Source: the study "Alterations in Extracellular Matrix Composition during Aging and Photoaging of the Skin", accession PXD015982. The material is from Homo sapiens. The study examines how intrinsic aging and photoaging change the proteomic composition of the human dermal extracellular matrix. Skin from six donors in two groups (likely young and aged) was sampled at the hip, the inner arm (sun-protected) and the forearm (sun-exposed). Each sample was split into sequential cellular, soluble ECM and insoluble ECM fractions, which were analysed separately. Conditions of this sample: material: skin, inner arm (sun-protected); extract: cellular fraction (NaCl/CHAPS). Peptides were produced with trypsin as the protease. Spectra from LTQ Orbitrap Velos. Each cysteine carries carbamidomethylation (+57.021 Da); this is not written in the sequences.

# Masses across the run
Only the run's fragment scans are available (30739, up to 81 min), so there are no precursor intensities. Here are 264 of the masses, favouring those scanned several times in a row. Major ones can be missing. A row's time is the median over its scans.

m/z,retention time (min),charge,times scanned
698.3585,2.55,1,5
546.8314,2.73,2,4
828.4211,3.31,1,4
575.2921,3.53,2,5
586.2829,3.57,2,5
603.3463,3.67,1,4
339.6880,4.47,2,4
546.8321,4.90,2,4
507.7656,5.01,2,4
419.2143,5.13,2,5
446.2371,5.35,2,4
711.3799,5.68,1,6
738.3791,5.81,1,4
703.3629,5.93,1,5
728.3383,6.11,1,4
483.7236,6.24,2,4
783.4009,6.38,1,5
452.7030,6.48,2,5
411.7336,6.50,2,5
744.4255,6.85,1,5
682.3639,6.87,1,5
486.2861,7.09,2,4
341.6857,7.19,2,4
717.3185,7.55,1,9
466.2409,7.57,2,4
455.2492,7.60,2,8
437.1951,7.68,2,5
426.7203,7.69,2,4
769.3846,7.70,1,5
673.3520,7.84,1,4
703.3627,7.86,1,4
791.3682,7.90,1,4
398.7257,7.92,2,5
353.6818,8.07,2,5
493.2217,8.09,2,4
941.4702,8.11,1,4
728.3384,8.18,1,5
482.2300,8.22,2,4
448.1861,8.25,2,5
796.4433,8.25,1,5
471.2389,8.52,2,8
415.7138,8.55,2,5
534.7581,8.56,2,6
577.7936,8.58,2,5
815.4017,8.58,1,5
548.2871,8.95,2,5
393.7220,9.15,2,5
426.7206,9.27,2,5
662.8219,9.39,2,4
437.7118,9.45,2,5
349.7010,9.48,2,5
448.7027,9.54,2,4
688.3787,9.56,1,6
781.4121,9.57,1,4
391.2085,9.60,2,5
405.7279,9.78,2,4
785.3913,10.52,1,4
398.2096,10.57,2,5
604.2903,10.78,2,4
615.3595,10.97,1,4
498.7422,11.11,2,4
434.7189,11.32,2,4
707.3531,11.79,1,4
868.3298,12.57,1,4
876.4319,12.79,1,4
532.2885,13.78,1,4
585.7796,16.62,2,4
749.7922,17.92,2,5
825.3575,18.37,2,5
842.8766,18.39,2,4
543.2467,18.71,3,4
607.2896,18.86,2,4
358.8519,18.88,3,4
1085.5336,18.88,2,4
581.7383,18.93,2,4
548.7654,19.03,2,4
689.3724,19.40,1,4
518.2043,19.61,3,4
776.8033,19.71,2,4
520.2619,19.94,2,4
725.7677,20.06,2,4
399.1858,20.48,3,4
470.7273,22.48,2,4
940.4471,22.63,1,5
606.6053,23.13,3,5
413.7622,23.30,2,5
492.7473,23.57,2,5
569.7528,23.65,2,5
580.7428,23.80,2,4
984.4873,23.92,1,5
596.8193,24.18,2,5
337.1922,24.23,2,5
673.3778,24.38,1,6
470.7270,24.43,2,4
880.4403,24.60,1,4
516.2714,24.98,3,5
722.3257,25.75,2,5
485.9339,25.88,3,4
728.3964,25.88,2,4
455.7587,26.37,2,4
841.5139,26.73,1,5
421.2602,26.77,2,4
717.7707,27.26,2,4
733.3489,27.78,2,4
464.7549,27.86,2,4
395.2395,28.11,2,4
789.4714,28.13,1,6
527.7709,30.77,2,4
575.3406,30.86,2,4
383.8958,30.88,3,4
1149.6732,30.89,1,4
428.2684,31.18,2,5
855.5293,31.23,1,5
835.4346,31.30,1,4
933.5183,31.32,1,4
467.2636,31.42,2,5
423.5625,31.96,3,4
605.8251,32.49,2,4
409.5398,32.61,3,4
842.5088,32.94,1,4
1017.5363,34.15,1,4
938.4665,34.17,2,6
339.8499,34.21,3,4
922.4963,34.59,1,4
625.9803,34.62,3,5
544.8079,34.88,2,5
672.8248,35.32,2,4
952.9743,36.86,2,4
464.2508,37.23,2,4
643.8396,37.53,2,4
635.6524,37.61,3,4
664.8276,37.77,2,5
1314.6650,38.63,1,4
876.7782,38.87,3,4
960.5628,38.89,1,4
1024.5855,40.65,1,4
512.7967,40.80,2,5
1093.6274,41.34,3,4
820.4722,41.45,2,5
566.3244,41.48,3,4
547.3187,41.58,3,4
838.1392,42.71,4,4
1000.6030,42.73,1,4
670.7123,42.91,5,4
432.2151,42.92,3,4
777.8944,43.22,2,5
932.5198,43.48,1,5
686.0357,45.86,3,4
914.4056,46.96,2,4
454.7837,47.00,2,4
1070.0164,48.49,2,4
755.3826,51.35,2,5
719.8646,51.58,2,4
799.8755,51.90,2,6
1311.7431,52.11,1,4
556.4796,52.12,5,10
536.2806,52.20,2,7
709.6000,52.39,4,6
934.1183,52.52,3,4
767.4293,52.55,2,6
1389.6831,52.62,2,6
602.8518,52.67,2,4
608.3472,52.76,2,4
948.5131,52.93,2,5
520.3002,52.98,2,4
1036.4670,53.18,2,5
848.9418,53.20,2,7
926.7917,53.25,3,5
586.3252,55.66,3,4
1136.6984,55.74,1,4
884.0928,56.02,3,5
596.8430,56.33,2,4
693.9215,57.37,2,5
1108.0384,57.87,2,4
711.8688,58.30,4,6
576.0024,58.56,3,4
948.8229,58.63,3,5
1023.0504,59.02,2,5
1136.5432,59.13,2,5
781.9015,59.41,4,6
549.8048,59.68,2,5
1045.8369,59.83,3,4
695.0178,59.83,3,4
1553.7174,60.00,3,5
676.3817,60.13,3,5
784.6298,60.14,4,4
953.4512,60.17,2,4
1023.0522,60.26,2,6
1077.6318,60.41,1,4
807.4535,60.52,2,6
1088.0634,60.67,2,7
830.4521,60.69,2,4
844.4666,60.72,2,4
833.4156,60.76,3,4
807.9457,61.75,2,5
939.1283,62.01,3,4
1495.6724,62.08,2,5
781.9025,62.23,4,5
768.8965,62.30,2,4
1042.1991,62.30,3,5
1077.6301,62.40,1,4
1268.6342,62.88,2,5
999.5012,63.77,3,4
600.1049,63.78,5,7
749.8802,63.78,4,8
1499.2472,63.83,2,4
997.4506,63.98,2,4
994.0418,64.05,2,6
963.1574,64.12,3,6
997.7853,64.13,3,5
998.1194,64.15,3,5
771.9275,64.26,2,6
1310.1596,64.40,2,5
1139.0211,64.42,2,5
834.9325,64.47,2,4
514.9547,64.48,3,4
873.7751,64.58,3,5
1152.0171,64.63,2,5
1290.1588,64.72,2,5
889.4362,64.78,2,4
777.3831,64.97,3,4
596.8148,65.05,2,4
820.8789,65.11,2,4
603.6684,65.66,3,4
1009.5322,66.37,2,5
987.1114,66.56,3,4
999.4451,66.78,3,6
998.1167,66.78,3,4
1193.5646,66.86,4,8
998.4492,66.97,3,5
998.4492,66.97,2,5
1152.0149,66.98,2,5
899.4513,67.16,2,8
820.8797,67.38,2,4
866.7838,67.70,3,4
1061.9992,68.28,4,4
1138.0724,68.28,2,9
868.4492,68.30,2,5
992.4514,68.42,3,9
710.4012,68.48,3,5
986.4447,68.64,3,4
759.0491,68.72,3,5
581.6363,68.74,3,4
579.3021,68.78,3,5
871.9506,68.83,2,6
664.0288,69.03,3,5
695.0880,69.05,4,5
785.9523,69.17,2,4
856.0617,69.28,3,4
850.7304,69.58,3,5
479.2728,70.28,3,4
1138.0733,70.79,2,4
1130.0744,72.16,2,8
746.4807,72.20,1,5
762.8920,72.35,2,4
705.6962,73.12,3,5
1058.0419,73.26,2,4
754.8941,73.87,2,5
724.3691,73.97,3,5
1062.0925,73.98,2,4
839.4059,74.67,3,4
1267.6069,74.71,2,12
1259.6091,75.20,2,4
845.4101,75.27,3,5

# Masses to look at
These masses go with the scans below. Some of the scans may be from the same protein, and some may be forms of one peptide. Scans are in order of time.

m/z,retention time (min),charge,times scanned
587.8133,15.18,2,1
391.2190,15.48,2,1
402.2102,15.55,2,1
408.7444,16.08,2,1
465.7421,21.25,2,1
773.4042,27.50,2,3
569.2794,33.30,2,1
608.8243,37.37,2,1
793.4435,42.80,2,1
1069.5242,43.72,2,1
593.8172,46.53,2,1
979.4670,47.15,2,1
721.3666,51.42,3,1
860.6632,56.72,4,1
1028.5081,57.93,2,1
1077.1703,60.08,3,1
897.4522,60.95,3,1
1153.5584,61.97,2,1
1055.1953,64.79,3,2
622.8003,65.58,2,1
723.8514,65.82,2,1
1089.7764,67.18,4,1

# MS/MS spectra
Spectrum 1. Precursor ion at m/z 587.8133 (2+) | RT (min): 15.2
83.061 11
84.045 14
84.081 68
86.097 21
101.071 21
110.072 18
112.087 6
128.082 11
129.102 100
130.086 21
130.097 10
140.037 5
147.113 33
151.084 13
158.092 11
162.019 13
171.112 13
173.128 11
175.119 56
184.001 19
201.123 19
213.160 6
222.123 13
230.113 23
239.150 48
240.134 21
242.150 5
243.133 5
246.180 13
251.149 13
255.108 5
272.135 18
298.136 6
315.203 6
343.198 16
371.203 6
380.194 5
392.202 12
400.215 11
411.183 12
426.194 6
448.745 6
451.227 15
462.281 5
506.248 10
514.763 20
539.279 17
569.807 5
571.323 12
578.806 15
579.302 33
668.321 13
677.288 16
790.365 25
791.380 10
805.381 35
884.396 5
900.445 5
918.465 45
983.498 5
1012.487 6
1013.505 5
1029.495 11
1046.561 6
Identified fragments: 84.045: imm(E-H2O), 84.081: imm(K-NH3), 86.097: imm(L/I), 101.071: a(1), 110.072: imm(H), 129.102: y(1)-H2O, 130.086: y(1)-NH3, 147.113: y(1), 239.150: b(2)-H2O, 240.134: b(2)-NH3, 298.136: y(2), 380.194: internal-LHE, 426.194: y(3), 451.227: y(7)-NH3++, 506.248: b(8)-NH3++, 514.763: b(8)++, 539.279: y(4), 578.806: prec-H2O++, 579.302: prec-NH3++, 668.321: y(5), 805.381: y(6), 918.465: y(7), 1046.561: y(8)
Ranking:
#1 QKLHELQEK with a sodium ion in place of a proton (+21.982 Da); the site is not settled (90%)
Source protein: Apolipoprotein A-I (APOA1, P02647)

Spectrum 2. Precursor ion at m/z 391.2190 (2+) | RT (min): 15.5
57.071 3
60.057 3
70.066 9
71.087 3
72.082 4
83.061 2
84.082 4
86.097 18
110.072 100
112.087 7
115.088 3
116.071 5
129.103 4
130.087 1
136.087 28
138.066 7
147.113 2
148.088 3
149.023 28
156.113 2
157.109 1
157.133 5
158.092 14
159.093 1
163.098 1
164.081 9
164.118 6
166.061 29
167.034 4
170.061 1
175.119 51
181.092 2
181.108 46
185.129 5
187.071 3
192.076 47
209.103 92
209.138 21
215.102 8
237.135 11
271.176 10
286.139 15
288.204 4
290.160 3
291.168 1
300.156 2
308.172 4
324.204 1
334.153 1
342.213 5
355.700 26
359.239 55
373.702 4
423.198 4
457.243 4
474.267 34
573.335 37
Identified fragments: 72.082: imm(V), 86.097: imm(L/I), 110.072: imm(H), 112.087: imm(R-NH3), 157.109: y(1)-H2O, 157.133: internal-AL-CO, 158.092: y(1)-NH3, 175.119: y(1), 181.108: a(2), 185.129: internal-AL, 187.071: internal-DA, 209.103: b(2), 209.138: internal-HV-CO, 215.102: internal-VD, 237.135: internal-HV, 271.176: y(2)-NH3, 286.139: internal-VDA, 288.204: y(2), 290.160: b(3)-H2O, 300.156: internal-DAL, 308.172: b(3), 342.213: y(3)-NH3, 355.700: y(6)++, 359.239: y(3), 423.198: b(4), 457.243: y(4)-NH3, 474.267: y(4), 573.335: y(5)
Ranking:
#1 AHVDALR (99%)
Source protein: Apolipoprotein A-I (APOA1, P02647)

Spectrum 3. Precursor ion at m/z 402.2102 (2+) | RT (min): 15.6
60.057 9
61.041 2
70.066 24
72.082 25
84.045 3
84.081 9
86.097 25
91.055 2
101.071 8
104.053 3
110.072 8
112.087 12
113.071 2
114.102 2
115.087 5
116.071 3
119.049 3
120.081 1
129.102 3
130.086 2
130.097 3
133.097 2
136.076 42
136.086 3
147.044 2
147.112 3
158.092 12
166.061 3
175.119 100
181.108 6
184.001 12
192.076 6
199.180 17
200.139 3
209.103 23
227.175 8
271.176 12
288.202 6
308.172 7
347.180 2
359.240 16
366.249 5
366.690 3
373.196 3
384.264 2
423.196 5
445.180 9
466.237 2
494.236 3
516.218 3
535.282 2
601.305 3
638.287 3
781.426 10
Compared with scan 2, this peptide measures about 21.98 Da heavier. Shared peaks include scan 2's b(2), b(3), y(1), y(2) and y(3). Moved by the same mass, divided by the ion's charge: that scan's b(4) to 445.180, y(6)++ to 366.690.
Identified fragments: 72.082: imm(V), 86.097: imm(L/I), 110.072: imm(H), 112.087: imm(R-NH3), 158.092: y(1)-NH3, 175.119: y(1), 181.108: a(2), 209.103: b(2), 271.176: y(2)-NH3, 288.202: y(2), 308.172: b(3), 359.240: y(3), 366.690: y(6)++, 445.180: b(4), 516.218: b(5)
Ranking:
#1 AHVDALR with a sodium ion in place of a proton (+21.982 Da) (unlocalised) (90%)
Source protein: Apolipoprotein A-I (APOA1, P02647)

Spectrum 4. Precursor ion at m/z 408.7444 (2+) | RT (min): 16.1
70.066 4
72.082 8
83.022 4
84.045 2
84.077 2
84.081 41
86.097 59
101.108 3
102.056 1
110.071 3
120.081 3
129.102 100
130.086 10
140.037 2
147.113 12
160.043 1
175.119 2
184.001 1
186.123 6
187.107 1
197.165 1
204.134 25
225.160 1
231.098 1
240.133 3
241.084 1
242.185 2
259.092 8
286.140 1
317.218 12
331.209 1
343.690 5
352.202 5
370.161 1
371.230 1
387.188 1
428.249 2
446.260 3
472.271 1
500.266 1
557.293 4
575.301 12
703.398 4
Identified fragments: 84.045: imm(E-H2O), 84.081: imm(K-NH3), 86.097: imm(L/I), 101.108: imm(K), 102.056: imm(E), 129.102: y(1)-H2O, 130.086: y(1)-NH3, 147.113: y(1), 186.123: y(2)-H2O, 187.107: y(2)-NH3, 204.134: y(2), 225.160: b(2)-NH3, 231.098: internal-EE-CO, 242.185: b(2), 259.092: internal-EE, 317.218: y(3), 343.690: y(6)-NH3++, 352.202: y(6)++, 371.230: b(3), 387.188: internal-KEE, 428.249: y(4)-H2O, 446.260: y(4), 500.266: b(4), 557.293: y(5)-H2O, 575.301: y(5), 703.398: y(6)
Ranking:
#1 LKEEIGK (95%)
Source protein: Apolipoprotein A-IV (APOA4, P06727) (or a close relative)

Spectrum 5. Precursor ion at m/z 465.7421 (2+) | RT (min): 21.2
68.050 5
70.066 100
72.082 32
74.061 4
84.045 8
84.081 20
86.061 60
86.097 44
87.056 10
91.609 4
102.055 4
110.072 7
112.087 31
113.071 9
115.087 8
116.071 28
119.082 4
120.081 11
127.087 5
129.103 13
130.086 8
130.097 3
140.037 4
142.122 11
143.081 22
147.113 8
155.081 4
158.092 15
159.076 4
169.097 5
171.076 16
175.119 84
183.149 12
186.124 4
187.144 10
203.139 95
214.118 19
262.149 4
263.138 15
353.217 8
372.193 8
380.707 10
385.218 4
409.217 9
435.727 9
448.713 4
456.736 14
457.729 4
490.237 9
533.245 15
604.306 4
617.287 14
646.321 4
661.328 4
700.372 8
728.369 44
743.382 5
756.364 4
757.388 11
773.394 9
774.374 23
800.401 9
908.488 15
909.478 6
Identified fragments: 70.066: imm(P), 84.045: imm(E-H2O), 102.055: imm(E), 112.087: imm(R-NH3), 158.092: y(1)-NH3, 175.119: y(1), 456.736: prec-H2O++, 646.321: y(6), 728.369: a(8), 756.364: b(8), 774.374: y(8)
Ranking:
#1 RAGSESPAR (75%)
Source protein: C2 calcium-dependent domain-containing protein 4B (C2CD4B, A6NLJ0), if the peptide is right

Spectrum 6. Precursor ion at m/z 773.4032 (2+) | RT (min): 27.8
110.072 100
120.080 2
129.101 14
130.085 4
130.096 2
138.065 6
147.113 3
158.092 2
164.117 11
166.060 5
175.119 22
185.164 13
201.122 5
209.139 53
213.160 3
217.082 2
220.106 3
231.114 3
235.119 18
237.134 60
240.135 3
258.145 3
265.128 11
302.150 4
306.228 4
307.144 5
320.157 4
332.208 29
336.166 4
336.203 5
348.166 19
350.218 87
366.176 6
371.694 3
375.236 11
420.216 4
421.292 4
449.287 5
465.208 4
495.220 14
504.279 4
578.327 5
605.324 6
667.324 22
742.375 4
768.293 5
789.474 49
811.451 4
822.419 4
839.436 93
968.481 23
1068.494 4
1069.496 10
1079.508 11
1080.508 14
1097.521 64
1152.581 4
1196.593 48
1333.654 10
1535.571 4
Identified fragments: 110.072: imm(H), 158.092: y(1)-NH3, 175.119: y(1), 185.164: a(2), 201.122: internal-TV, 209.139: internal-VH-CO, 213.160: b(2), 235.119: internal-PH, 237.134: internal-VH, 332.208: b(3)-H2O, 336.166: internal-PHT, 336.203: internal-VHV, 348.166: internal-HVE-H2O, 350.218: b(3), 366.176: internal-HVE, 371.694: y(6)++, 375.236: y(3), 420.216: y(7)++, 421.292: a(4), 449.287: b(4), 465.208: internal-EPHT, 495.220: internal-HVEE, 504.279: y(4), 578.327: b(5), 605.324: y(5), 667.324: y(11)++, 742.375: y(6), 822.419: y(7)-NH3, 839.436: y(7), 968.481: y(8), 1079.508: y(9)-H2O, 1080.508: y(9)-NH3, 1097.521: y(9), 1196.593: y(10), 1333.654: y(11)
Ranking:
#1 LVHVEEPHTETVR (99%)
Source protein: Alpha-2-macroglobulin (A2M, P01023)

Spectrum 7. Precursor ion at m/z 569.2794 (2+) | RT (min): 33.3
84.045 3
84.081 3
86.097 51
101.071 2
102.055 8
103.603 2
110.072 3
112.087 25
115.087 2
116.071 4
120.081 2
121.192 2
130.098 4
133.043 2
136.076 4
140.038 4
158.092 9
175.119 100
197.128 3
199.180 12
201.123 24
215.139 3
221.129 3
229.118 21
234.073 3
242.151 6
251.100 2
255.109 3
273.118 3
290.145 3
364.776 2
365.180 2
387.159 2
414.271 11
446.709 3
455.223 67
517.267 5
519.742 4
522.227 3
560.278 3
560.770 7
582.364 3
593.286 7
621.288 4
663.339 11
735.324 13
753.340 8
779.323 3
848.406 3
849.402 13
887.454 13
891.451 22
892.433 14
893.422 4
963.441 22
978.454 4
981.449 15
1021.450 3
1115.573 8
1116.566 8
Identified fragments: 84.045: imm(E-H2O), 86.097: imm(L/I), 101.071: imm(Q), 102.055: imm(E), 112.087: imm(R-NH3), 158.092: y(1)-NH3, 175.119: y(1), 251.100: b(2), 273.118: y(2)-NH3, 290.145: y(2), 387.159: y(3)-NH3, 517.267: y(4), 519.742: y(8)++, 560.278: prec-H2O++, 560.770: prec-NH3++, 593.286: a(5), 621.288: b(5), 848.406: b(7), 887.454: y(7), 963.441: b(8), 1021.450: y(8)-NH3
Ranking:
#1 VELQELNDR with a sodium ion in place of a proton (+21.982 Da); the site is not settled (90%)
Source protein: Vimentin (VIM, P08670) (or a close relative)

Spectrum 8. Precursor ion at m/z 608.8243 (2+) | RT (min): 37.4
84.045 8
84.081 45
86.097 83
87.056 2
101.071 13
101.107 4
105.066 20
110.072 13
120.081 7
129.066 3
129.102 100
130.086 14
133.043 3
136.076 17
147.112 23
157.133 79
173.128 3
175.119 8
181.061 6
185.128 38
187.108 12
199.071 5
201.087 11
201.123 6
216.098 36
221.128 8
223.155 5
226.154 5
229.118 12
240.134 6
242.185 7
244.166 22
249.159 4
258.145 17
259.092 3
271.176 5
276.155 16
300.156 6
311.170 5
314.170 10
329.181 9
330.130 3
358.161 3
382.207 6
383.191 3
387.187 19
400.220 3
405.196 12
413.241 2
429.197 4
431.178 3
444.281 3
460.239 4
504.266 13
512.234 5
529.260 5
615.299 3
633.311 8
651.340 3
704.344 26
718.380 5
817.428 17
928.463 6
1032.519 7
Identified fragments: 84.045: imm(E-H2O), 84.081: imm(K-NH3), 86.097: imm(L/I), 101.071: imm(Q), 101.107: imm(K), 129.102: y(1)-H2O, 130.086: y(1)-NH3, 147.112: y(1), 157.133: a(2), 173.128: internal-LS-CO, 185.128: b(2), 201.087: internal-AE, 201.123: internal-LS, 216.098: internal-SQ, 229.118: internal-EV, 244.166: a(3), 258.145: y(2)-H2O, 259.092: internal-EE, 276.155: y(2), 300.156: internal-AEV, 311.170: internal-LSQ-H2O, 314.170: internal-LAE, 329.181: internal-LSQ, 358.161: internal-EVE, 382.207: b(4)-H2O, 383.191: b(4)-NH3, 387.187: y(3)-H2O, 400.220: b(4), 405.196: y(3), 413.241: internal-LAEV, 429.197: internal-AEVE, 504.266: y(4), 615.299: y(5)-H2O, 633.311: y(5), 704.344: y(6), 817.428: y(7), 928.463: y(8)-NH3, 1032.519: y(9)
Ranking:
#1 ALSQLAEVEEK (99%)
Source protein: Sorting nexin-2 (SNX2, O60749) (or a close relative)

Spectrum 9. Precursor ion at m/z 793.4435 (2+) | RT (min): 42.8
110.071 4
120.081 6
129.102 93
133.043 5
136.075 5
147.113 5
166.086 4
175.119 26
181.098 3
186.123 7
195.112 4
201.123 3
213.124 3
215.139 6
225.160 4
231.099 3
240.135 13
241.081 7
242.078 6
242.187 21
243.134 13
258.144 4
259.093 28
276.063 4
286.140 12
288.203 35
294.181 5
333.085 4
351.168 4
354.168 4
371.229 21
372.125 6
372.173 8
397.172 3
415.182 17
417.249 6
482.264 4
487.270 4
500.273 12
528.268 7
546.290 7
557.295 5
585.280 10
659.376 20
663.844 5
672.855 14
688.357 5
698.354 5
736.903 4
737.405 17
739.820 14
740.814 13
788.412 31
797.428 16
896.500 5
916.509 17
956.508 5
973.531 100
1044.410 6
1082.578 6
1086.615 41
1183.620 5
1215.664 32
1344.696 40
Relative to scan 4, the neutral mass is about 769.40 Da heavier. Shared peaks include that scan's b(2), b(3) and b(4). Shifted by that mass: that scan's y(1) to 916.509 (y(7) here), y(2) to 973.531 (y(8) here), y(3) to 1086.615 (y(9) here), y(4) to 1215.664 (y(10) here), y(5) to 1344.696 (y(11) here).
Identified fragments: 175.119: y(1), 186.123: internal-GK, 215.139: internal-EI-CO, 225.160: b(2)-NH3, 231.099: internal-EE-CO, 240.135: internal-KE-H2O, 241.081: internal-EE-H2O, 242.187: b(2), 243.134: internal-EI, 258.144: internal-KE, 259.093: internal-EE, 288.203: y(2), 371.229: b(3), 417.249: y(3), 482.264: b(4)-H2O, 487.270: y(8)++, 500.273: b(4), 546.290: y(4), 659.376: y(5), 663.844: y(11)-H2O++, 672.855: y(11)++, 736.903: y(12)++, 788.412: y(6), 916.509: y(7), 956.508: y(8)-NH3, 973.531: y(8), 1086.615: y(9), 1215.664: y(10), 1344.696: y(11)
Ranking:
#1 LKEEIGKELEELR (99%)
Source protein: Apolipoprotein A-IV (APOA4, P06727)
Probable co-eluting peptide: DCGATWVVLGHSER (2+, m/z 793.87): 276.063: b(2), 333.085: b(3), 698.354: y(6), 797.428: y(7), 896.500: y(8), 1082.578: y(9), 1183.620: y(10)

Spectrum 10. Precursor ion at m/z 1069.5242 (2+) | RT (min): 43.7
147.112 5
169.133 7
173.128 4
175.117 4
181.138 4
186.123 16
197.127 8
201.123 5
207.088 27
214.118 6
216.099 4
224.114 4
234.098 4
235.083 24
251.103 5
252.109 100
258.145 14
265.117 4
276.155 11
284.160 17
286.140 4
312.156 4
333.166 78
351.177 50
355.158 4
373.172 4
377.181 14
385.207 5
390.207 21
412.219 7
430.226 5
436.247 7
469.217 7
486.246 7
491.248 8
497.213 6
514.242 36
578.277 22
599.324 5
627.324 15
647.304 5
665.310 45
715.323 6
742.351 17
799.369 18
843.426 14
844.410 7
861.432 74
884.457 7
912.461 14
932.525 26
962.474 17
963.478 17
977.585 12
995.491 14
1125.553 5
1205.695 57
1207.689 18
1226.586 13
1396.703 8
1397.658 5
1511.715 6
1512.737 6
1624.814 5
Identified fragments: 147.112: y(1), 169.133: internal-PV-CO, 186.123: internal-NV-CO, 197.127: internal-PV, 214.118: internal-NV, 216.099: internal-TN, 224.114: a(2), 234.098: b(2)-H2O, 235.083: b(2)-NH3, 252.109: b(2), 258.145: y(2)-H2O, 265.117: internal-TY, 276.155: y(2), 284.160: internal-PVS, 286.140: internal-IN[Deamidated]G, 333.166: b(3)-H2O, 351.177: b(3), 373.172: y(3)-NH3, 377.181: internal-NVY, 385.207: internal-TPVS, 486.246: a(4), 491.248: y(4), 497.213: b(4)-NH3, 514.242: b(4), 578.277: y(5), 627.324: b(5), 647.304: y(6)-H2O, 665.310: y(6), 742.351: b(6), 799.369: b(7), 843.426: y(8)-H2O, 844.410: y(8)-NH3, 861.432: y(8), 884.457: a(8), 912.461: b(8), 962.474: y(9), 963.478: y(9) M+1, 995.491: b(9)-H2O, 1125.553: y(10), 1226.586: y(11), 1396.703: y(13), 1511.715: y(14), 1624.814: y(15)
Ranking:
#1 HNVYIN[Deamidated]GITYTPVSSTNEK (99%)
Source protein: Alpha-2-macroglobulin (A2M, P01023)

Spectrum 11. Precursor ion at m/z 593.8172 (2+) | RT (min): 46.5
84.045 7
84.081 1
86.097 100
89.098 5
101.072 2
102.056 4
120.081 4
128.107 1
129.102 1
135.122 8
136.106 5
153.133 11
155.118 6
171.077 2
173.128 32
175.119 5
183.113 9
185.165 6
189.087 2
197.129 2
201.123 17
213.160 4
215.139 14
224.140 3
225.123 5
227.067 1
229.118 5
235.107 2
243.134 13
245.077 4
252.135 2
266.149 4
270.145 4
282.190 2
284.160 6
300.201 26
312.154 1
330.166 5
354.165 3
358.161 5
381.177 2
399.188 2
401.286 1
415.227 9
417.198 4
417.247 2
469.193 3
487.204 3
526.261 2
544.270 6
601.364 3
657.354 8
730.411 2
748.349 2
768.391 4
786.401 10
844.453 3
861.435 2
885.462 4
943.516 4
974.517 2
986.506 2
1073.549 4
Identified fragments: 84.045: imm(E-H2O), 86.097: imm(L/I), 102.056: imm(E), 173.128: a(2), 175.119: y(1), 183.113: b(2)-H2O, 197.129: internal-TI-H2O, 201.123: b(2), 215.139: internal-TI, 270.145: b(3)-H2O, 399.188: b(4)-H2O, 401.286: y(3), 417.198: b(4), 986.506: y(8)
Ranking:
#1 TVSEMHTILR (90%)
Source protein: Phosphatidylinositol 3-kinase C2 domain-containing subunit gamma (PIK3C2G, O75747)

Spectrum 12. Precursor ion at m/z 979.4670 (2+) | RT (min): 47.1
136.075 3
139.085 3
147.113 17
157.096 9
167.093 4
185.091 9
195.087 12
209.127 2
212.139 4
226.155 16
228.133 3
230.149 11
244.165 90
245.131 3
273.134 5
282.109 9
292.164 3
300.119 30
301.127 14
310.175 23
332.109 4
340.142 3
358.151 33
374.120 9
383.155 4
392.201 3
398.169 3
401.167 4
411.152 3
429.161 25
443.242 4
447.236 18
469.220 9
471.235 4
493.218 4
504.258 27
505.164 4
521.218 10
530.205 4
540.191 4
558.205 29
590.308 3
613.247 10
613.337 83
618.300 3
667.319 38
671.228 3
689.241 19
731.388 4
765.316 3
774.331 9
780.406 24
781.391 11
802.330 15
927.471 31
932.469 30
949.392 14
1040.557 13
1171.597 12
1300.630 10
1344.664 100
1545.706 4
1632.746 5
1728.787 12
Identified fragments: 136.075: imm(Y), 147.113: y(1), 212.139: b(2)-H2O, 230.149: b(2), 282.109: internal-PSD-H2O, 292.164: y(2)-H2O, 300.119: internal-PSD, 310.175: y(2), 332.109: internal-SDE, 358.151: internal-YGH, 374.120: internal-DEE, 392.201: internal-MLF, 429.161: internal-PSDE, 447.236: y(3), 471.235: internal-IYGH, 504.258: y(4), 521.218: internal-YGHY, 558.205: internal-PSDEE, 667.319: y(5), 689.241: internal-PSDEEM, 780.406: y(6), 927.471: y(7), 1040.557: y(8), 1171.597: y(9), 1300.630: y(10), 1728.787: y(14)
Ranking:
#1 TKPSDEEMLFIYGHYK (99%)
Source protein: Acyl-CoA-binding protein (DBI, P07108)

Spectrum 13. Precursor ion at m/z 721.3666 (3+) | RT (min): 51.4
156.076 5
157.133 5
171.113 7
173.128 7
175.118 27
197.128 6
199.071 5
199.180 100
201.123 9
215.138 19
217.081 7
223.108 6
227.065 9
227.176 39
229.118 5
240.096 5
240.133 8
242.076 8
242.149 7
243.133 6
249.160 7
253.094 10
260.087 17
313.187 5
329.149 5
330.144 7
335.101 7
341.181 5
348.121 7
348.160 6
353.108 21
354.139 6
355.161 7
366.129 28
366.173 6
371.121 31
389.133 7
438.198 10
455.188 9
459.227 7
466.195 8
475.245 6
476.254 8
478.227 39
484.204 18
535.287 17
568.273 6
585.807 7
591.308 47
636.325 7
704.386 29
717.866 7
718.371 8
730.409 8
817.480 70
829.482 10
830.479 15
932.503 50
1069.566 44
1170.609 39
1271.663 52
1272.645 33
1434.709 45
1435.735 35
Identified fragments: 173.128: internal-SI-CO, 175.118: y(1), 199.071: internal-SE-H2O, 199.180: a(2), 201.123: internal-SI, 215.138: internal-LE-CO, 217.081: internal-SE, 227.176: b(2), 229.118: internal-DL, 242.076: internal-DGS-H2O, 243.133: internal-LE, 253.094: internal-HD, 260.087: internal-DGS, 354.139: internal-THD, 366.173: internal-HDL, 455.188: internal-TTHD, 478.227: y(4), 535.287: y(9)++, 585.807: y(10)++, 591.308: y(5), 636.325: y(11)++, 704.386: y(6), 717.866: y(12)++, 718.371: y(12)++ M+1, 817.480: y(7), 932.503: y(8), 1069.566: y(9), 1170.609: y(10), 1271.663: y(11), 1434.709: y(12)
Ranking:
#1 ILEDGSIYTTHDLILSSER (90%)
Source protein: Desmocollin-1 (DSC1, Q08554)

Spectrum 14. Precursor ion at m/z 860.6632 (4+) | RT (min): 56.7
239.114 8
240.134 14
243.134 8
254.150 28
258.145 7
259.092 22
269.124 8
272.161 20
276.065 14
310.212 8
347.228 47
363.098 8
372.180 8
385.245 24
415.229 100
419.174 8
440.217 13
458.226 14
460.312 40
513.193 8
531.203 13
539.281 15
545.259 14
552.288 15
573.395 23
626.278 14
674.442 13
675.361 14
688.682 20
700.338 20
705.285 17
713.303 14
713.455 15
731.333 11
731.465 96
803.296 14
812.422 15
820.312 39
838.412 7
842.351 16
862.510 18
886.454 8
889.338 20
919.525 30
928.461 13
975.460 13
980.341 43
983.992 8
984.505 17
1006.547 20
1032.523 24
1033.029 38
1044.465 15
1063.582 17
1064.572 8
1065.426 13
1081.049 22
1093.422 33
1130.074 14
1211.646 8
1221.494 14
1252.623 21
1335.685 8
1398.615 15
Identified fragments: 239.114: internal-TH, 240.134: b(2)-H2O, 254.150: internal-GTL-H2O, 258.145: b(2), 272.161: internal-GTL, 276.065: internal-CD, 347.228: y(3), 363.098: internal-SCD, 385.245: internal-GTLL, 440.217: b(4)-H2O, 458.226: b(4), 460.312: y(4), 545.259: b(5), 573.395: y(5), 674.442: y(6), 705.285: b(6), 713.303: b(12)++, 713.455: y(7)-H2O, 731.465: y(7), 803.296: b(7)-NH3, 820.312: b(7), 862.510: y(8), 919.525: y(9), 980.341: b(8), 1006.547: y(10), 1044.465: b(18)-NH3++, 1063.582: y(11), 1065.426: a(9), 1093.422: b(9), 1221.494: b(10), 1335.685: y(15)
Ranking:
#1 KEAESCDCLQGFQLTHSLGGGTGSGMGTLLISK (70%)
#2 KEAESCDCLQGFQLTHSLGGGTGSGMGTLLLSK (30%)
I/L variants: identical fragment masses.
Source protein: Tubulin beta-4B chain (TUBB4B, P68371) (or a close relative)

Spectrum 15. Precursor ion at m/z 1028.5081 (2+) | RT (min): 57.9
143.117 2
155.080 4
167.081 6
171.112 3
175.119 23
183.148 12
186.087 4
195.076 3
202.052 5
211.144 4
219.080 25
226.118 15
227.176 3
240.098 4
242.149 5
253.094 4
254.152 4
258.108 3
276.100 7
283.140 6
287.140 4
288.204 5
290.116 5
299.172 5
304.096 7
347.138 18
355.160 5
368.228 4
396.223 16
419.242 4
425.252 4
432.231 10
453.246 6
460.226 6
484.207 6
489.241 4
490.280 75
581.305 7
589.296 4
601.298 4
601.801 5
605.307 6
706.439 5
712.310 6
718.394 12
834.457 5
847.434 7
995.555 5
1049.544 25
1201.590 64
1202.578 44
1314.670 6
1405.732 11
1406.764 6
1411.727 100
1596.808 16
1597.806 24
Identified fragments: 143.117: internal-GL-CO, 155.080: b(2)-CH4SO, 171.112: internal-GL, 175.119: y(1), 183.148: internal-PL-CO, 186.087: internal-GQ, 211.144: internal-PL, 219.080: b(2), 226.118: b(3)-CH4SO, 240.098: internal-QE-H2O, 242.149: internal-AGL, 258.108: internal-QE, 276.100: internal-M[Oxidation]AG, 283.140: b(4)-CH4SO, 288.204: y(2), 290.116: b(3), 299.172: internal-LGQ, 347.138: b(4), 355.160: internal-PQE, 396.223: b(5)-CH4SO, 419.242: y(3), 432.231: a(5), 453.246: b(6)-CH4SO, 460.226: b(5), 484.207: internal-PQEE, 490.280: y(4), 581.305: b(7)-CH4SO, 601.298: y(10)++, 601.801: y(10)++ M+1, 605.307: y(5), 712.310: internal-PQEELD, 718.394: y(6), 847.434: y(7), 1201.590: y(10), 1314.670: y(11), 1411.727: y(12), 1596.808: y(14), 1597.806: y(14) M+1
Ranking:
#1 AM[Oxidation]AGLGQPLPQEELDAMIR (90%)
Source protein: Calmodulin-like protein 5 (CALML5, Q9NZT1)

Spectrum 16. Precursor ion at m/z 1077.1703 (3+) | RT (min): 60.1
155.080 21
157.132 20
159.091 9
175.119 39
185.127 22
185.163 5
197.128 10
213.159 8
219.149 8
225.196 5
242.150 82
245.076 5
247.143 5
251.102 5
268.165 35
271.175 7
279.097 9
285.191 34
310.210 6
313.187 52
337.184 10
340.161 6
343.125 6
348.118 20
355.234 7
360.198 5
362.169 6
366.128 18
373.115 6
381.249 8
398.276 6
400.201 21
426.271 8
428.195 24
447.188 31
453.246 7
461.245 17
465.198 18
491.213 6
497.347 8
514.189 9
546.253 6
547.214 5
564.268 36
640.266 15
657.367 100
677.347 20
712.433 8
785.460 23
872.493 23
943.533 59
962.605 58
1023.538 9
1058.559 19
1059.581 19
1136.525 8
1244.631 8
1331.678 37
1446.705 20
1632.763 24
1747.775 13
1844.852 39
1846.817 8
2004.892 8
Identified fragments: 155.080: internal-PG, 157.132: a(2), 159.091: imm(W), 175.119: y(1), 185.127: b(2), 185.163: internal-LV-CO, 197.128: internal-PV, 213.159: internal-LV, 242.150: b(3), 268.165: internal-PGL, 285.191: a(4), 313.187: b(4), 355.234: internal-LGAL, 360.198: y(3), 373.115: internal-CPD, 398.276: a(5), 426.271: b(5), 428.195: internal-PGLC, 461.245: y(4), 514.189: internal-PDWD, 657.367: y(6), 785.460: y(7), 872.493: y(8), 943.533: y(9), 1058.559: y(10), 1136.525: y(20)++, 1244.631: y(11), 1331.678: y(12), 1446.705: y(13), 1632.763: y(14), 1844.852: y(16), 2004.892: y(17)
Ranking:
#1 ALGALVDSCAPGLCPDWDSWDASKPVTNAR (99%)
Source protein: Filamin-A (FLNA, P21333)

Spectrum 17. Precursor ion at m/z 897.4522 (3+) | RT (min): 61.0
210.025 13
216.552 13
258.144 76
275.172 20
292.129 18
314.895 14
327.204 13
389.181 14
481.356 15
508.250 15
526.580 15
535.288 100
Identified fragments: 258.144: b(3), 275.172: y(2), 292.129: internal-YQ, 389.181: internal-PYQ, 535.288: y(4)
Ranking:
#1 SGIYQVGYDDKLSCTILEIPYQK (60%)
Source protein: Serpin A12 (SERPINA12, Q8IW75), if the peptide is right

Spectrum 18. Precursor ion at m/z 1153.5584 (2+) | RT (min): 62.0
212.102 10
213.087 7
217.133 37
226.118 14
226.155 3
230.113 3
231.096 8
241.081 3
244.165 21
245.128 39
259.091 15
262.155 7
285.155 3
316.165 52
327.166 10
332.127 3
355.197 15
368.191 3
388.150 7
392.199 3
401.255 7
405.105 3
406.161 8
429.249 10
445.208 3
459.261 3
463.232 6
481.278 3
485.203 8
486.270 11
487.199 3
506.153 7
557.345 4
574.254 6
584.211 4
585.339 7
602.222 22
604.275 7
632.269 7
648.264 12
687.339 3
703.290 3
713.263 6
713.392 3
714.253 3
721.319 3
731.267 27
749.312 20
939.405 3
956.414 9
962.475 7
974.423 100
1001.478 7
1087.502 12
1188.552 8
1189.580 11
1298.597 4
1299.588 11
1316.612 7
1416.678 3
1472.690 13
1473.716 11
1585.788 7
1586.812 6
Identified fragments: 212.102: internal-QT-H2O, 217.133: internal-FP-CO, 226.118: internal-PQ, 226.155: y(2)-H2O, 230.113: internal-QT, 231.096: a(2), 241.081: b(2)-H2O, 244.165: y(2), 245.128: internal-FP, 259.091: b(2), 285.155: internal-GVQ, 316.165: internal-PFA, 327.166: internal-PQT, 355.197: y(3)-H2O, 388.150: b(3)-H2O, 392.199: internal-FPF, 405.105: internal-CDE, 406.161: b(3), 429.249: internal-PFAL, 463.232: internal-FPFA, 485.203: b(4)-H2O, 486.270: internal-PFALG, 487.199: internal-PQTC, 506.153: internal-TCDE, 585.339: internal-PFALGV, 602.222: internal-PQTCD, 632.269: b(5)-H2O, 648.264: y(5), 721.319: b(6), 731.267: internal-PQTCDE, 749.312: y(6), 956.414: y(8)-H2O, 974.423: y(8), 1087.502: y(9), 1188.552: y(10), 1298.597: y(11)-H2O, 1299.588: y(11)-NH3, 1316.612: y(11), 1472.690: y(13), 1585.788: y(14)
Ranking:
#1 EEFPFALGVQTLPQTCDEPK (99%)
Source protein: Alpha-2-macroglobulin (A2M, P01023)

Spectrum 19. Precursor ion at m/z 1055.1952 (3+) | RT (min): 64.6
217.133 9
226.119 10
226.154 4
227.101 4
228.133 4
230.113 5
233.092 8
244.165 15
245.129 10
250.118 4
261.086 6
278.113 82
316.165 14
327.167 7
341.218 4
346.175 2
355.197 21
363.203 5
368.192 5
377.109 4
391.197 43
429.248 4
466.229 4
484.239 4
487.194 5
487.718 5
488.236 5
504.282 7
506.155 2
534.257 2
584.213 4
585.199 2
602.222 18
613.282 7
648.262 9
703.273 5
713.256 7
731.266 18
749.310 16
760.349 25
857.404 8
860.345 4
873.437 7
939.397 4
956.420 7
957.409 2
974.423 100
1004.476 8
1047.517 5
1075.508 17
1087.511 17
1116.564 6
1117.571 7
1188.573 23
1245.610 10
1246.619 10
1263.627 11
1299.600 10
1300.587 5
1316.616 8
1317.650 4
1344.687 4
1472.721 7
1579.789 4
Against scan 18, this peptide measures about 857.46 Da heavier. Shared peaks include scan 18's y(2), y(5), y(6), y(8), y(9), y(10), y(11) and y(13). Shifted by that mass: scan 18's b(2) to 1116.564 (b(9) here), b(3) to 1263.627 (b(10) here).
Identified fragments: 217.133: internal-FP-CO, 226.119: internal-PQ, 226.154: y(2)-H2O, 227.101: internal-PE, 228.133: internal-NI, 230.113: internal-QT, 244.165: y(2), 245.129: internal-FP, 250.118: a(2), 261.086: b(2)-NH3, 278.113: b(2), 316.165: internal-PFA, 327.167: internal-PQT, 341.218: internal-NIL, 355.197: y(3)-H2O, 363.203: a(3), 391.197: b(3), 429.248: internal-PFAL, 484.239: internal-PEKE, 487.194: internal-PQTC, 487.718: y(8)++, 488.236: y(4), 504.282: b(4), 506.155: internal-TCDE, 534.257: internal-KEEF, 602.222: internal-PQTCD, 613.282: internal-PEKEE, 648.262: y(5), 731.266: internal-PQTCDE, 749.310: y(6), 760.349: internal-PEKEEF, 860.345: y(7)-NH3, 956.420: y(8)-H2O, 957.409: y(8)-NH3, 974.423: y(8), 1087.511: y(9), 1116.564: b(9), 1117.571: b(9) M+1, 1188.573: y(10), 1245.610: b(10)-H2O, 1246.619: b(10)-NH3, 1263.627: b(10), 1299.600: y(11)-NH3, 1316.616: y(11), 1472.721: y(13)
Ranking:
#1 YNILPEKEEFPFALGVQTLPQTCDEPK (99%)
Source protein: Alpha-2-macroglobulin (A2M, P01023)

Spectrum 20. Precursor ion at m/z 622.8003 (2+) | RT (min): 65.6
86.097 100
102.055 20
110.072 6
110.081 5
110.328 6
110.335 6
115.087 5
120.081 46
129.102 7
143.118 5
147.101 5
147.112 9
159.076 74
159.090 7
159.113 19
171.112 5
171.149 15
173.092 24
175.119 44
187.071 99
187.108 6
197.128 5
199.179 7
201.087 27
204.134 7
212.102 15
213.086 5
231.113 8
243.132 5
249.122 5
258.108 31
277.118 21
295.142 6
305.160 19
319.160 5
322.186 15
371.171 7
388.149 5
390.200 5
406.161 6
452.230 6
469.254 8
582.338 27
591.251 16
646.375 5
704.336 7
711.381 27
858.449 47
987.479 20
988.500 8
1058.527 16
Identified fragments: 86.097: imm(L/I), 102.055: imm(E), 120.081: imm(F), 159.076: a(2), 173.092: internal-AE-CO, 175.119: y(1), 187.071: b(2), 201.087: internal-AE, 243.132: internal-EL, 249.122: internal-EF-CO, 258.108: b(3), 277.118: internal-EF, 295.142: internal-FF, 305.160: y(2)-NH3, 322.186: y(2), 388.149: internal-EFE-H2O, 390.200: internal-FEL, 406.161: internal-EFE, 452.230: y(3)-NH3, 469.254: y(3), 582.338: y(4), 711.381: y(5), 858.449: y(6), 1058.527: y(8)
Ranking:
#1 DAAEFELFFR (99%)
Source protein: Nicotinate phosphoribosyltransferase (NAPRT, Q6XQN6)

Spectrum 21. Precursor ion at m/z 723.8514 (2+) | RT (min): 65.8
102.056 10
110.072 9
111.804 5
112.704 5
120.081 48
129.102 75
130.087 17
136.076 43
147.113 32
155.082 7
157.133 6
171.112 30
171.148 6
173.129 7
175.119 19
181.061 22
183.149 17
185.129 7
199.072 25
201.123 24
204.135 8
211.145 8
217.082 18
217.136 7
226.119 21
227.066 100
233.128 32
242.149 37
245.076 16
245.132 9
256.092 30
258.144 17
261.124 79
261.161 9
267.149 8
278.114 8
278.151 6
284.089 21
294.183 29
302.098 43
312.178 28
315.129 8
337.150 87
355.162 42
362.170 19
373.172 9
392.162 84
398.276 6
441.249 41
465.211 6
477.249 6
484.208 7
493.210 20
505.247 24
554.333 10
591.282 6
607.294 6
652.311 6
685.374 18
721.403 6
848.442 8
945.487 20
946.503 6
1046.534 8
Identified fragments: 102.056: a(1), 120.081: imm(F), 129.102: y(1)-H2O, 130.087: y(1)-NH3, 136.076: imm(Y), 147.113: y(1), 217.082: a(2), 227.066: b(2)-H2O, 245.076: b(2), 258.144: internal-GVT, 284.089: b(3)-H2O, 294.183: y(2), 302.098: b(3), 362.170: internal-TPY, 373.172: internal-DGVT, 392.162: internal-PYM, 441.249: y(3), 484.208: b(5)-H2O, 493.210: internal-TPYM, 505.247: internal-PYMI, 554.333: y(4), 652.311: internal-PYMIF, 685.374: y(5), 848.442: y(6), 945.487: y(7), 1046.534: y(8)
Ranking:
#1 EDGVTPYMIFFK (99%)
Source protein: Translationally-controlled tumor protein (TPT1, P13693)

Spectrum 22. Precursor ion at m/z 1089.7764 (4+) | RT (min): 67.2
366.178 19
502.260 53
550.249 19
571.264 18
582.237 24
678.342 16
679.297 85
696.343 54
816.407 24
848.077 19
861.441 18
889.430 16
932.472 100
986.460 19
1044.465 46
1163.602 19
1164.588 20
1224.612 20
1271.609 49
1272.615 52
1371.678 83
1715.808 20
Identified fragments: 366.178: b(3), 502.260: y(4), 550.249: internal-PPPEE, 571.264: b(10)++, 582.237: internal-PPEEE, 678.342: y(6)-H2O, 679.297: internal-PPPEEE, 696.343: y(6), 848.077: y(22)+++, 932.472: y(8), 1044.465: b(9), 1271.609: y(22)++, 1371.678: y(12), 1715.808: y(15)
Ranking:
#1 DHLPPPEEEPLVLMCGPPPMIQYACLPNLDHVGHPTER (60%)
Source protein: NADH-cytochrome b5 reductase 3 (CYB5R3, P00387), if the peptide is right

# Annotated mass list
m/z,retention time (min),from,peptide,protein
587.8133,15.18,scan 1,"QKLHELQEK and a sodium ion in place of a proton (+21.982 Da), position not fixed by the fragments",APOA1
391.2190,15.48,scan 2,AHVDALR,APOA1
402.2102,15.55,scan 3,"AHVDALR plus a sodium ion in place of a proton (+21.982 Da), site not determined",APOA1
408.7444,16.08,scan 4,LKEEIGK,APOA4 (or a close relative)
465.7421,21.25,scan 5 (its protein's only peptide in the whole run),RAGSESPAR (uncertain),"C2CD4B, if the peptide is right (rests on one peptide)"
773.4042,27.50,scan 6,LVHVEEPHTETVR,A2M
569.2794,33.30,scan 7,VELQELNDR + a sodium ion in place of a proton (+21.982 Da) (site open),VIM (or a close relative)
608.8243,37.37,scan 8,ALSQLAEVEEK,SNX2 (or a close relative)
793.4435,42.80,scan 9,LKEEIGKELEELR,APOA4
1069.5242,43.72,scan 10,HNVYIN[Deamidated]GITYTPVSSTNEK,A2M
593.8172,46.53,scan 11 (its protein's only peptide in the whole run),TVSEMHTILR,PIK3C2G (rests on one peptide)
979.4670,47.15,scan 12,TKPSDEEMLFIYGHYK,DBI
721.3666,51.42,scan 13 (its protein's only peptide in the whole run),ILEDGSIYTTHDLILSSER,DSC1 (rests on one peptide)
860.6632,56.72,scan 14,KEAESCDCLQGFQLTHSLGGGTGSGMGTLLISK (I or L uncertain),TUBB4B (or a close relative)
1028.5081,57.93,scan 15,AM[Oxidation]AGLGQPLPQEELDAMIR,CALML5
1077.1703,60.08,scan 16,ALGALVDSCAPGLCPDWDSWDASKPVTNAR,FLNA
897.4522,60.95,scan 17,SGIYQVGYDDKLSCTILEIPYQK (uncertain),"SERPINA12, if the peptide is right"
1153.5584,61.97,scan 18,EEFPFALGVQTLPQTCDEPK,A2M
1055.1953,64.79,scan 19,YNILPEKEEFPFALGVQTLPQTCDEPK,A2M
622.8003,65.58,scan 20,DAAEFELFFR,NAPRT
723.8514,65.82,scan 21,EDGVTPYMIFFK,TPT1
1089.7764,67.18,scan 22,DHLPPPEEEPLVLMCGPPPMIQYACLPNLDHVGHPTER (uncertain),"CYB5R3, if the peptide is right"

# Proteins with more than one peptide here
- Scans 1, 2 and 3: 2 peptides of Apolipoprotein A-I (APOA1, P02647). These scans cover residues 156-164 and 178-184 of its 267 residues.
- Scans 4 and 9: 2 peptides of Apolipoprotein A-IV (APOA4, P06727). These scans cover residues 98-110 of its 396 residues. 1 of the peptides could also come from a close relative.
- Scans 6, 10, 18 and 19: 4 peptides of Alpha-2-macroglobulin (A2M, P01023). These scans cover residues 646-664, 720-732 and 1330-1356 of its 1474 residues.